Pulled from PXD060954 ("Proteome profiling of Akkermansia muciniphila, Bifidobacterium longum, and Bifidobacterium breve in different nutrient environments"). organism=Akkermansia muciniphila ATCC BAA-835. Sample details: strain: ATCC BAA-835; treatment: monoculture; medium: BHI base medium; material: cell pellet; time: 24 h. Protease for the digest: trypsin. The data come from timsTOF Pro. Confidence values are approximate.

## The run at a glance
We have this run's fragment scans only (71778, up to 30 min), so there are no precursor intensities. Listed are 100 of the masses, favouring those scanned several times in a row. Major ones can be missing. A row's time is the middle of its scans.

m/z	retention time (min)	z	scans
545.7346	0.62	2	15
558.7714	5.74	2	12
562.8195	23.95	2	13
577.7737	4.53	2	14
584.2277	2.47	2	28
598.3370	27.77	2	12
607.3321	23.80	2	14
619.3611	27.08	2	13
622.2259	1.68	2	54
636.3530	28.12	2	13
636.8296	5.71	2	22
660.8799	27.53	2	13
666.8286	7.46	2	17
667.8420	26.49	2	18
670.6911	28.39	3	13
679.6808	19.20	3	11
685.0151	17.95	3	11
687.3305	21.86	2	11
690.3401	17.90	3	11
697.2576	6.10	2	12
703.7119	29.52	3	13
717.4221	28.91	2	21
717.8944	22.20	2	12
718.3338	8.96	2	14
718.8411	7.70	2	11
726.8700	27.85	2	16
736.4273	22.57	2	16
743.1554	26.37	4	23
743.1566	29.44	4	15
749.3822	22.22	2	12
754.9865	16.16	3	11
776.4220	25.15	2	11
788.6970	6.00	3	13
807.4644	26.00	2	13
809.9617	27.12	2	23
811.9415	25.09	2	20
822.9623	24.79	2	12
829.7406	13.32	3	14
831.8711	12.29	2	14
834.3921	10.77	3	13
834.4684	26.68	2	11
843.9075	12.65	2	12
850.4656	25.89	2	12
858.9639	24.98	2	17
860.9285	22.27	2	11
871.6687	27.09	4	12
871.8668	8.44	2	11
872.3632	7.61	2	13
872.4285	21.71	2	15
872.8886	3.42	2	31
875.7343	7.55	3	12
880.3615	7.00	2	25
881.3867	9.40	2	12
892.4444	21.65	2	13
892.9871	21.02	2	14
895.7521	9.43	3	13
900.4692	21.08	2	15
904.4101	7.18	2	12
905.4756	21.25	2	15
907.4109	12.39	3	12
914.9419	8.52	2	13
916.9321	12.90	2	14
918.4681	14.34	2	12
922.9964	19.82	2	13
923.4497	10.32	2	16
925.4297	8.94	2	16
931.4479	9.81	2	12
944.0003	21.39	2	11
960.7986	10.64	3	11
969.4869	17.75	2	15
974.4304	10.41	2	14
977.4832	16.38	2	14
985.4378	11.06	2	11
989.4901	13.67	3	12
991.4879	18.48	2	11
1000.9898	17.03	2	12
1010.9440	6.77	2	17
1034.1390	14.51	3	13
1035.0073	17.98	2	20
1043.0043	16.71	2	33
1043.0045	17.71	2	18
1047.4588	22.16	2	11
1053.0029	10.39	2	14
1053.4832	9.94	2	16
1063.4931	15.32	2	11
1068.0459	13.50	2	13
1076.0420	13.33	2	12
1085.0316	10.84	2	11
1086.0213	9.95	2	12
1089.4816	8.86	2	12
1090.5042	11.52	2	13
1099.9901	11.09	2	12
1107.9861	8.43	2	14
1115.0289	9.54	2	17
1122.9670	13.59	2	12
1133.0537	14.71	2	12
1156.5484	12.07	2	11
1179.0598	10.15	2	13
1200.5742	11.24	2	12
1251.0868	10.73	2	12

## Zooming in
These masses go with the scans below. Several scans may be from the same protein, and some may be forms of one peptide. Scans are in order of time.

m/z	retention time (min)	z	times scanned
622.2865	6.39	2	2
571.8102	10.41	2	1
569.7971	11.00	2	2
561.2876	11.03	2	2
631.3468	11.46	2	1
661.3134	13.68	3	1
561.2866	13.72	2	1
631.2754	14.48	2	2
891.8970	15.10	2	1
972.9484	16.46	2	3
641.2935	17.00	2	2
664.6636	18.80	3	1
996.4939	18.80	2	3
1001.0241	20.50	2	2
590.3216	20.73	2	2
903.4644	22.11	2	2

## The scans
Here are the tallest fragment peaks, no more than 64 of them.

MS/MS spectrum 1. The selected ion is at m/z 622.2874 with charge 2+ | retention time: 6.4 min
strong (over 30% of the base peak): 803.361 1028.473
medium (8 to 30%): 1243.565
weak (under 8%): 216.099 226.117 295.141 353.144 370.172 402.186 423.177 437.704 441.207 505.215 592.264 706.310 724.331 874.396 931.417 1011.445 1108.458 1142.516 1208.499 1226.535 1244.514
Interpretation: TNPGAPNSDNTR
Reliability: secure
Marked peaks:
y10: 1028.473
y7: 803.361
p: 1243.565
b5: 441.207
y9: 931.417
y8: 874.396
b4-NH3: 353.144
y7^2: 402.186
b4: 370.172
y11: 1142.516
y6: 706.310
y10-NH3: 1011.445
y5: 592.264
b2: 216.099
b3-H2O: 295.141
y8^2: 437.704
PGA internal: 226.117

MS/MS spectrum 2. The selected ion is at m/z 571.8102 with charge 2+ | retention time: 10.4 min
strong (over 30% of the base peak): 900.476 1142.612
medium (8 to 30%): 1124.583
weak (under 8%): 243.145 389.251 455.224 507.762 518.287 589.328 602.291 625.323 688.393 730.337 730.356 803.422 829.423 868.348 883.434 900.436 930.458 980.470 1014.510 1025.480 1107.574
Interpretation: KNPDVAELTR
Reliability: secure
Marked peaks:
p: 1142.612
y8: 900.476
y6: 688.393
y9: 1014.510
y5: 589.328
b2: 243.145
y4: 518.287
y7: 803.422
y9^2: 507.762
y3: 389.251
b4: 455.224
b6: 625.323

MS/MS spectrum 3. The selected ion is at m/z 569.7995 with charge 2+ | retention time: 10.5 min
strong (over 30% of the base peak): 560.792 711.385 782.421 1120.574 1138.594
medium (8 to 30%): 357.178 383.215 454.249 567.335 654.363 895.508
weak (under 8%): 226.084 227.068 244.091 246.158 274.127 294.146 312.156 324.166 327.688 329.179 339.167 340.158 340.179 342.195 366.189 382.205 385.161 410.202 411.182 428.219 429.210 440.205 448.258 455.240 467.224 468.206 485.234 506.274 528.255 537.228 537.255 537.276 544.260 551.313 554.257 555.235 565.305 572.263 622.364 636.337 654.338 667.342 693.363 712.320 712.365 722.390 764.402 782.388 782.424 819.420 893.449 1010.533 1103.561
Interpretation: QDIAGSIAHAR
Reliability: secure
Marked peaks:
y7: 711.385
p-H2O^2: 560.792
p: 1138.594
y6: 654.363
y4: 454.249
y9: 895.508
y5: 567.335
b3: 357.178
y3: 383.215
y9^2: 448.258
b3-H2O: 339.167
y10: 1010.533
b4-H2O: 410.202
b2: 244.091
y8-H2O: 764.402
y8: 782.424
b2-NH3: 227.068
a3: 329.179
b4-NH3: 411.182
b6: 572.263
b4: 428.219
y3-NH3: 366.189
b5: 485.234
y2: 246.158
b7-H2O: 667.342
b6-H2O: 554.257
b5-NH3: 468.206
b5-H2O: 467.224
y6^2: 327.688
b2-H2O: 226.084
b9: 893.449
b6-NH3: 555.235

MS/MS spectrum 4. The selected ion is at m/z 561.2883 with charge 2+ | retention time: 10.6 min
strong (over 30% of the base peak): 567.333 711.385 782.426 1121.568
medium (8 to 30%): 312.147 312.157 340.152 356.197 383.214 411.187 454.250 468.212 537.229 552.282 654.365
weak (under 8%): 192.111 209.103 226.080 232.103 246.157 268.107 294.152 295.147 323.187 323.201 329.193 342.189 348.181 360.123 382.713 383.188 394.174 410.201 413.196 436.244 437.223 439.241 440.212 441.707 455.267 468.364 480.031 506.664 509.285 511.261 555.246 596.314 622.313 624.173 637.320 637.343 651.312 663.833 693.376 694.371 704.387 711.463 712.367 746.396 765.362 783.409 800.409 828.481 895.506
Compared with scan 3, this peptide measures about 17.02 Da lighter. Shared peaks include that scan's y2, y3, y4, y5, y6, y7, y8 and y9. Shifted by that mass: scan 3's b3 to 340.152, b4 to 411.187, b5 to 468.212, b6 to 555.246.
Interpretation: [-17.0265]-QDIAGSIAHAR
Reliability: secure
Marked peaks:
p: 1121.568
y7: 711.385
y8: 782.426
y5: 567.333
y4: 454.250
y3: 383.214
b6-H2O: 537.229
b4: 411.187
b3: 340.152
y6: 654.365
a3: 312.157
p-H2O^2: 552.282
b5: 468.212
y7^2: 356.197
y9: 895.506
y2: 246.157
b6: 555.246
y7-NH3: 694.371
y7-H2O: 693.376
y4-NH3: 437.223
y6-NH3: 637.343
y8-H2O^2: 382.713
a5: 440.212
AH internal: 209.103

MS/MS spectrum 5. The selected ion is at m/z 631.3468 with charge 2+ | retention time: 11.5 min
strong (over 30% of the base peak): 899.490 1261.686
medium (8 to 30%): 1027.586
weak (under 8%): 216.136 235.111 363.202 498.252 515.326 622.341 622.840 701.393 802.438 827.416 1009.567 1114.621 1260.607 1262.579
Interpretation: FSKPTADLVQR
Reliability: secure
Marked peaks:
p: 1261.686
y8: 899.490
y9: 1027.586
y7: 802.438
y10: 1114.621
y6: 701.393
p-NH3^2: 622.840
b3: 363.202
y4: 515.326
p-H2O^2: 622.341
y9-H2O: 1009.567
SK internal: 216.136
b2: 235.111
PTADL internal: 498.252

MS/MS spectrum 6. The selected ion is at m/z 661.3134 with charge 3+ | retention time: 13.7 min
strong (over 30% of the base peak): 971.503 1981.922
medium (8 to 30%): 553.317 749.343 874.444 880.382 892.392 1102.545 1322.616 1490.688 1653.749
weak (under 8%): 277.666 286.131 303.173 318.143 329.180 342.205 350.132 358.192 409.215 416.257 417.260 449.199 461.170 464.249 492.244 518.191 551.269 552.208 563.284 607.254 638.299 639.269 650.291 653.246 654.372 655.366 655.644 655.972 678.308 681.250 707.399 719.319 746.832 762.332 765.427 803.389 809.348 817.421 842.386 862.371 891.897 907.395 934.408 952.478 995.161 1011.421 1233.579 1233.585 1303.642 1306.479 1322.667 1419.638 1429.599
Interpretation: AKEYADAMMPGYTHLQR
Reliability: secure
Marked peaks:
p: 1981.922
y8: 971.503
b8: 880.382
y9: 1102.545
y13: 1490.688
y4: 553.317
y14: 1653.749
b7: 749.343
y7: 874.444
y12: 1419.638
b3: 329.180
b6: 678.308
b9: 1011.421
b4: 492.244
y15^2: 891.897
y5: 654.372
PGY internal: 318.143
y6: 817.421
a4: 464.249
YAD internal: 350.132
y6^2: 409.215
y2: 303.173
b8-H2O: 862.371
y10: 1233.585
p-NH3^3: 655.644
b5: 563.284
y3: 416.257
b13: 1429.599

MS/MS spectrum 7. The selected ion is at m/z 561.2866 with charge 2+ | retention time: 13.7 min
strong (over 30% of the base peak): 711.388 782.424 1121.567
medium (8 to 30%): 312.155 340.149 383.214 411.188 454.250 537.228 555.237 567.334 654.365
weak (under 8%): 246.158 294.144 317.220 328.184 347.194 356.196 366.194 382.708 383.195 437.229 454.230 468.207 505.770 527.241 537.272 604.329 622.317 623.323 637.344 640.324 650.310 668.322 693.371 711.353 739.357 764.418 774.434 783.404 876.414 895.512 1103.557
The same precursor as scan 4, but 3 min later. Shared peaks include scan 4's y3, y4, y5, y6, y7, y7^2, y8 and y9.
Interpretation: [-17.0265]-QDIAGSIAHAR
Reliability: secure
Marked peaks:
p: 1121.567
y7: 711.388
y8: 782.424
y4: 454.250
y6: 654.365
y5: 567.334
y3: 383.214
b3: 340.149
b6-H2O: 537.228
a3: 312.155
b6: 555.237
b4: 411.188
y7^2: 356.196
b5: 468.207
b7-H2O: 650.310
b7: 668.322
y2: 246.158
y9: 895.512
a6: 527.241
y7-H2O: 693.371
b9: 876.414
b8: 739.357
y10^2: 505.770
a7: 640.324
y8-H2O: 764.418
y7-H2O^2: 347.194
y6-NH3: 637.344
y4-NH3: 437.229
y8-H2O^2: 382.708

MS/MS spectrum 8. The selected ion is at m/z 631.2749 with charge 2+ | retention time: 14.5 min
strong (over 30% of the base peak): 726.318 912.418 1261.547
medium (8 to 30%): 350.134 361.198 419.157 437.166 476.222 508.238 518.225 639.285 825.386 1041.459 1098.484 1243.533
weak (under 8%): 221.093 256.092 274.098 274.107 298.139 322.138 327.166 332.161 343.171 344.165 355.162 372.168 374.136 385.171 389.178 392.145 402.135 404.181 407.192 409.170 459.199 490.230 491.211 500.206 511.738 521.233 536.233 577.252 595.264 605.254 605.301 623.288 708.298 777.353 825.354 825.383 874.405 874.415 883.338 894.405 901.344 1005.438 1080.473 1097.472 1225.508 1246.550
Interpretation: YGESVSYDWR
Reliability: secure
Marked peaks:
y5: 726.318
p: 1261.547
y7: 912.418
y6: 825.386
y2: 361.198
y4: 639.285
y9: 1098.484
b3: 350.134
b4: 437.166
b5-H2O: 518.225
y3: 476.222
a5: 508.238
y8: 1041.459
b4-H2O: 419.157
b2: 221.093
y9-H2O: 1080.473
b5: 536.233
y7-H2O: 894.405
a3: 322.138
y8^2: 521.233
a4: 409.170
b6-H2O: 605.254
y3-NH3: 459.199
b8-H2O: 883.338

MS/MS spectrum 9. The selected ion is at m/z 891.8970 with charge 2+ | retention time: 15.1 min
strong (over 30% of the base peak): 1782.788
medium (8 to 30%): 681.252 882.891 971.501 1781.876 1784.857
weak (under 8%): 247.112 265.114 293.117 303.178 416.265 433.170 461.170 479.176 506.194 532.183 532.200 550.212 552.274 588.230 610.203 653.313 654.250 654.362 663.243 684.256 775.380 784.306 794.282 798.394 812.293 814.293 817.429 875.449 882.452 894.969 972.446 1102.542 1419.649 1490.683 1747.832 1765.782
Relative to scan 6, the neutral mass is about 199.14 Da lighter. Shared peaks include that scan's y2, y5, y6, y8, y9, y12 and y13. Shifted by that mass: scan 6's b6 to 479.176 (b4 here), b7 to 550.212 (b5 here), b8 to 681.252 (b6 here), b9 to 812.293 (b7 here).
Interpretation: EYADAMMPGYTHLQR
Reliability: secure
Marked peaks:
p: 1782.788
y8: 971.501
b6: 681.252
p-H2O^2: 882.891
b7: 812.293
y9: 1102.542
b5: 550.212
y13: 1490.683
b5-H2O: 532.200
y12: 1419.649
b6-H2O: 663.243
b4-H2O: 461.170
b4: 479.176
y6: 817.429
y5: 654.362
b7-H2O: 794.282
a2: 265.114
y2: 303.178

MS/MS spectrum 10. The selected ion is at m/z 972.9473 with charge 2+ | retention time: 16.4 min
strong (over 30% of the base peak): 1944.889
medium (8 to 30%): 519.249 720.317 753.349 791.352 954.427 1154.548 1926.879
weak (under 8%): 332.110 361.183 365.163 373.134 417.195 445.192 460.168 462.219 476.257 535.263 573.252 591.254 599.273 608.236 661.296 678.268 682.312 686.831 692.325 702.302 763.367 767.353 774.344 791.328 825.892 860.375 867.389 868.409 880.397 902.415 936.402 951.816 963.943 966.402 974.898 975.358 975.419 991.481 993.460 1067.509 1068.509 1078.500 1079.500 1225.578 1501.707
Interpretation: LSDEQFASISNAYGTDAR
Reliability: secure
Marked peaks:
p: 1944.889
y5: 519.249
y9: 954.427
b7: 791.352
b6: 720.317
y7: 753.349
y11: 1154.548
b5: 573.252
b4: 445.192
p-H2O^2: 963.943
y6: 682.312
y8: 867.389
b8-H2O: 860.375
a6: 692.325
y12: 1225.578
b6-H2O: 702.302
b9: 991.481
y3: 361.183
SDE internal: 332.110
y13^2: 686.831
y10 13C: 1068.509
y9-H2O: 936.402
y10: 1067.509
DEQ internal: 373.134
SDEQ internal: 460.168
b10: 1078.500
a4: 417.195

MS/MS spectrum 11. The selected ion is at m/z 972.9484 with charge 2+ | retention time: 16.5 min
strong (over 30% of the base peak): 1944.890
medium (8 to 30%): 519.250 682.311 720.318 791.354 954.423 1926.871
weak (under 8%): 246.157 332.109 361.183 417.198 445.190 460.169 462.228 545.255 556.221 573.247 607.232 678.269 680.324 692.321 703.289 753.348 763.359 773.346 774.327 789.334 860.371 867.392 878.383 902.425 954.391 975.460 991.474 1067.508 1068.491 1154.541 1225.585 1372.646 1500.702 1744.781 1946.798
Same precursor as scan 10 and at about the same time. The peaks in common include scan 10's y5, y6, y7, y8, y9, y10, y11 and y12.
Interpretation: LSDEQFASISNAYGTDAR
Reliability: secure
Marked peaks:
p: 1944.890
y9: 954.423
b7: 791.354
y6: 682.311
y5: 519.250
b6: 720.318
y8: 867.392
b5: 573.247
y11: 1154.541
y7: 753.348
y10: 1067.508
b8-H2O: 860.371
b8: 878.383
b4: 445.190
b9: 991.474
y4: 462.228
y12: 1225.585
y14: 1500.702
a6: 692.321
y3: 361.183
b6-NH3: 703.289
b7-H2O: 773.346
y2: 246.157
y16: 1744.781
a5: 545.255
y13: 1372.646
a7: 763.359
SDEQ internal: 460.169
a4: 417.198
b7-NH3: 774.327
b5-NH3: 556.221
SDE internal: 332.109

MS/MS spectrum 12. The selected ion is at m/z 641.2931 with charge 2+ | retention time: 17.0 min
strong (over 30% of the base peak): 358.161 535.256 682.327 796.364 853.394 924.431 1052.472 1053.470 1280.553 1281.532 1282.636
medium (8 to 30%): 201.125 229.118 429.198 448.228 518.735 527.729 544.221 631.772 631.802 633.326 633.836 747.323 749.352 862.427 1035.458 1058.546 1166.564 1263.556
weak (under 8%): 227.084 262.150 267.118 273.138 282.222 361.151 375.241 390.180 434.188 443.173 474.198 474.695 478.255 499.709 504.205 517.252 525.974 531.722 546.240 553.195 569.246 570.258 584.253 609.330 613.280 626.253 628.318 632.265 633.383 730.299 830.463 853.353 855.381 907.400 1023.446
Interpretation: DIEAGNFSWSR
Reliability: secure
Marked peaks:
y9: 1053.470
y8: 924.431
y7: 853.394
y4: 535.256
y5: 682.327
b3: 358.161
y6: 796.364
y3: 448.228
a2: 201.125
y9-NH3^2: 518.735
y10: 1166.564
b4: 429.198
b7: 747.323
y9-H2O: 1035.458
b2: 229.118
y6-NH3^2: 390.180
y8-NH3: 907.400
y4-H2O: 517.252
y2: 262.150
SWS internal: 361.151
b7-NH3: 730.299

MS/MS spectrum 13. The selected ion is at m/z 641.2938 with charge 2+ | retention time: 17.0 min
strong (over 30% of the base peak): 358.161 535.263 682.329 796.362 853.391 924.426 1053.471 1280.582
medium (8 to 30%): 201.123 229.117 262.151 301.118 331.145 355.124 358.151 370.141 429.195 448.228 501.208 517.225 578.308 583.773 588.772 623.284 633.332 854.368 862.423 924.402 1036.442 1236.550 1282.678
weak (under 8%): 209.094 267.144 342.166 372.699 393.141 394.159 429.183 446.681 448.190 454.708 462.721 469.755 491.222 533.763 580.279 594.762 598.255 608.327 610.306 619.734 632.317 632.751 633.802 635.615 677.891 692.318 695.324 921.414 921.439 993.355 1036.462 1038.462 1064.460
The same precursor as scan 12 and at about the same time. Shared peaks include that scan's y2, y3, y4, y5, y6, y7, y8 and y9.
Interpretation: DIEAGNFSWSR
Reliability: secure
Marked peaks:
y7: 853.391
y8: 924.426
y9: 1053.471
y4: 535.263
b3: 358.161
y6: 796.362
y5: 682.329
y9-NH3: 1036.442
y2: 262.151
b2: 229.117
a2: 201.123
b4: 429.195
y3: 448.228
y10^2: 583.773
y8^2: 462.721

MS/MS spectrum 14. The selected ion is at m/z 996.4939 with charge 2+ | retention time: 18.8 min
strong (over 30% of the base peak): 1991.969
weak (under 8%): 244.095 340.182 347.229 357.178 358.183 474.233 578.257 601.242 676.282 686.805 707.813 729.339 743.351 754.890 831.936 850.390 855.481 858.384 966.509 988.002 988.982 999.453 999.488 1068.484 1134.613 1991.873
Interpretation: DLQEDKEPLFDSIDTVK
Reliability: probable
Marked peaks:
b7: 858.384
y10: 1134.613
y3: 347.229
b6: 729.339
b3: 357.178
b5: 601.242

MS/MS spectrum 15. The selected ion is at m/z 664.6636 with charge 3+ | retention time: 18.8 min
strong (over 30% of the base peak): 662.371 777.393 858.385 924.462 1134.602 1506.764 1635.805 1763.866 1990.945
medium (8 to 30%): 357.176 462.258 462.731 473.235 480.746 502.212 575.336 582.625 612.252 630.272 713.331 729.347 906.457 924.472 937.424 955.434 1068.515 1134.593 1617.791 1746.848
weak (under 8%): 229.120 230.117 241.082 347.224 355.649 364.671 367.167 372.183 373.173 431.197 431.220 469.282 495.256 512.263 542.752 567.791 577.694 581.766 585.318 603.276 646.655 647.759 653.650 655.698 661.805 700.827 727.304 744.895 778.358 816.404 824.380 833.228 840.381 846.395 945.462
The same neutral mass as scan 14, in a different charge state and at about the same time. Shared peaks include scan 14's b3, b6, b7, y3 and y10.
Interpretation: DLQEDKEPLFDSIDTVK
Reliability: secure
Marked peaks:
y15: 1763.866
y7: 777.393
b7: 858.385
y14: 1635.805
y10: 1134.602
y13: 1506.764
y6: 662.371
y15-NH3: 1746.848
b8: 955.434
y8: 924.472
b9: 1068.515
y5: 575.336
b6: 729.347
y14-H2O: 1617.791
y8^2: 462.731
b3: 357.176
y4: 462.258
b8-H2O: 937.424
EDKE internal: 502.212
PLFD internal: 473.235
y8-H2O: 906.457
b2: 229.120
b7-H2O: 840.381
EDK internal: 373.173
y13-H2O^2: 744.895
y3: 347.224
b12-NH3^2: 700.827

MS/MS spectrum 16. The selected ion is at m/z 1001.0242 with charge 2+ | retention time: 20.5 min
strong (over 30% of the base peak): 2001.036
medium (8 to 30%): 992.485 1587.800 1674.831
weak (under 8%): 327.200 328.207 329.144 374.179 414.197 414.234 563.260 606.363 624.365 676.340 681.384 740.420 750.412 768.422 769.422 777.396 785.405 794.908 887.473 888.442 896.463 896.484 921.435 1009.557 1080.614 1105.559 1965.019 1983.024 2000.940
Interpretation: LNVSPLGSGAIAGSTIC[+57.0215]LDR
Reliability: secure
Marked peaks:
p: 2001.036
y16: 1587.800
y17: 1674.831
y9: 992.485
b4: 414.234
y4: 563.260
y8: 921.435
b10: 896.484
b3: 327.200
y6: 777.396
y10: 1105.559
b6: 624.365
b11: 1009.557
y5: 676.340
b7: 681.384
b8: 768.422
b6-H2O: 606.363
y18^2: 887.473
a8: 740.420
b8-H2O: 750.412
b12: 1080.614
y16-H2O^2: 785.405

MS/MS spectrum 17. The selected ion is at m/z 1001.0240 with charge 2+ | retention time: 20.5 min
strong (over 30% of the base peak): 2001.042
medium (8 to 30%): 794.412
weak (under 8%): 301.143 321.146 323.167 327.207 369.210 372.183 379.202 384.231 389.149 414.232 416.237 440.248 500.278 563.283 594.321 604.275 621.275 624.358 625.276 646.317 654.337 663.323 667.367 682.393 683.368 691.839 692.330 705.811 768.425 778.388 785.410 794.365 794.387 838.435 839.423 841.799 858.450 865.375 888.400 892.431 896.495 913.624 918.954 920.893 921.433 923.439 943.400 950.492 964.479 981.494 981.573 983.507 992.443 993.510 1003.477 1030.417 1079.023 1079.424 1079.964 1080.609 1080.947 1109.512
The same precursor as scan 16 and at about the same time. Shared peaks include scan 16's b3, b4, b8, b10, b12 and y8.
Interpretation: LNVSPLGSGAIAGSTIC[+57.0215]LDR
Reliability: probable
Marked peaks:
p: 2001.042
y16^2: 794.412
b10: 896.495
b12: 1080.609
y8: 921.433
b8: 768.425
y16-H2O^2: 785.410
b4: 414.232
b3: 327.207

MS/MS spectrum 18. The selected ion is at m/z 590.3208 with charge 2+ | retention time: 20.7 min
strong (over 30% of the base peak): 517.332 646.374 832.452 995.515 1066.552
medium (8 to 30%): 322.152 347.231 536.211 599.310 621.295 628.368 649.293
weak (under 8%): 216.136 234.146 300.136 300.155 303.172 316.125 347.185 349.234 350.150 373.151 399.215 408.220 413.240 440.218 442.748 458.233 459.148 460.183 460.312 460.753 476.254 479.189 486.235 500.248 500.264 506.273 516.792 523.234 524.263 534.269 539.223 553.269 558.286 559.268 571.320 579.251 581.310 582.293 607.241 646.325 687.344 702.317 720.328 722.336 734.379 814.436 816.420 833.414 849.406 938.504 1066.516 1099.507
Interpretation: IAYWEGILSK
Reliability: secure
Marked peaks:
y7: 832.452
y8: 995.515
y6: 646.374
y5: 517.332
y9: 1066.552
YW-CO internal: 322.152
y3: 347.231
YWEG internal: 536.211
y6-H2O: 628.368
YW internal: 350.150
a4: 506.273
WEG internal: 373.151
EGI internal: 300.155
y4: 460.312
y2: 234.146
YWE internal: 479.189
b6: 720.328
y7-NH3^2: 408.220
b4: 534.269
b7: 833.414
WE internal: 316.125
EGIL internal: 413.240
p-H2O^2: 581.310
WEGI internal: 486.235
b6-H2O: 702.317
y7-H2O: 814.436
y2-H2O: 216.136

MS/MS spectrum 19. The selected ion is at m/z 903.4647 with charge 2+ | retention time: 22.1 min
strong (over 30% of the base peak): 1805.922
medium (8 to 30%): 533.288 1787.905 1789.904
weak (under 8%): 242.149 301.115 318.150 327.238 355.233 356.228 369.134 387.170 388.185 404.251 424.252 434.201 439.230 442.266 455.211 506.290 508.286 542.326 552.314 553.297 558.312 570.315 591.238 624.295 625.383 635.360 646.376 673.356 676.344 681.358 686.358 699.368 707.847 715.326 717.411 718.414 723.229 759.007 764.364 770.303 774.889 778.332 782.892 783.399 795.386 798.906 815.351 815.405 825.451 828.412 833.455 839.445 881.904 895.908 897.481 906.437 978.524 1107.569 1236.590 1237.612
Interpretation: AGLLSQEEFNAIESGLK
Reliability: secure
Marked peaks:
p: 1805.922
y5: 533.288
y6: 646.376
y9: 978.524
b6: 570.315
b3: 242.149
b4: 355.233
b5: 442.266
y10: 1107.569
b8: 828.412
b6-H2O: 552.314
y4: 404.251
y7: 717.411
a4: 327.238
b7-H2O: 681.358
y14^2: 782.892
b5-H2O: 424.252
b7: 699.368
y11: 1236.590
b6-NH3: 553.297
a6: 542.326
y15^2: 839.445

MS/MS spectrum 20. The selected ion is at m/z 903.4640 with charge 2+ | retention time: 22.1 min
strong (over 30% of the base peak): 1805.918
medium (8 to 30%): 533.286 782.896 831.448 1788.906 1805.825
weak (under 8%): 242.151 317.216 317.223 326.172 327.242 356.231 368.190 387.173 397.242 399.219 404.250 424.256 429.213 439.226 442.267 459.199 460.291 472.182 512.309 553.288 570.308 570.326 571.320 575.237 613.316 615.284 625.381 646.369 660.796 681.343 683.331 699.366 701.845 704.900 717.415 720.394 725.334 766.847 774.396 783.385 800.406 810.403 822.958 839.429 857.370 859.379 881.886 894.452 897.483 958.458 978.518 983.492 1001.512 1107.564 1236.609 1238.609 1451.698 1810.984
Same precursor as scan 19 and at about the same time. Recurring here: scan 19's y5, y6, y7, y9, y10, y11, y14^2 and y15^2.
Interpretation: AGLLSQEEFNAIESGLK
Reliability: secure
Marked peaks:
p: 1805.918
y5: 533.286
y8: 831.448
y14^2: 782.896
y9: 978.518
y13: 1451.698
y6: 646.369
y10: 1107.564
b5: 442.267
b7: 699.366
y7: 717.415
y3: 317.216
p-H2O^2: 894.452
b3: 242.151
y4: 404.250
b5-H2O: 424.256
y15^2: 839.429
y11: 1236.609
b9-NH3: 958.458
b6-NH3: 553.288
b8-H2O: 810.403
b7-H2O: 681.343
b6: 570.326
y14-NH3^2: 774.396

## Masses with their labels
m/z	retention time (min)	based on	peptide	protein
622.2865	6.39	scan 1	TNPGAPNSDNTR	argH
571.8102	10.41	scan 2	KNPDVAELTR	argH
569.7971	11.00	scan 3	QDIAGSIAHAR	argH
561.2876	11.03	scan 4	[-17.0265]-QDIAGSIAHAR	argH
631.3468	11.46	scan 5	FSKPTADLVQR	argH
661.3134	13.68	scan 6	AKEYADAMMPGYTHLQR	argH
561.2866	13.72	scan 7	[-17.0265]-QDIAGSIAHAR	argH
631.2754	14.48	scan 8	YGESVSYDWR	argH
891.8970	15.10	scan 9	EYADAMMPGYTHLQR	argH
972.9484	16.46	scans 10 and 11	LSDEQFASISNAYGTDAR	argH
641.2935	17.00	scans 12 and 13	DIEAGNFSWSR	argH
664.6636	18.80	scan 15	DLQEDKEPLFDSIDTVK	argH
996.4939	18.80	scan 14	DLQEDKEPLFDSIDTVK	argH
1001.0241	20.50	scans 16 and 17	LNVSPLGSGAIAGSTIC[+57.0215]LDR	argH
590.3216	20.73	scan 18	IAYWEGILSK	argH
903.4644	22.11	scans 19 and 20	AGLLSQEEFNAIESGLK	argH

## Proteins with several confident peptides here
- Scans 1, 2, 3, 4, 5, 6, 7, 8, 9, 10, 11, 12, 13, 14, 15, 16, 17, 18, 19 and 20: 13 peptides of Argininosuccinate lyase (argH, B2UQD9). These scans cover residues 9-29, 33-43, 48-64, 69-79, 143-159, 190-209, 284-293, 320-336, 405-422, 435-446 and 449-458 of its 458 residues.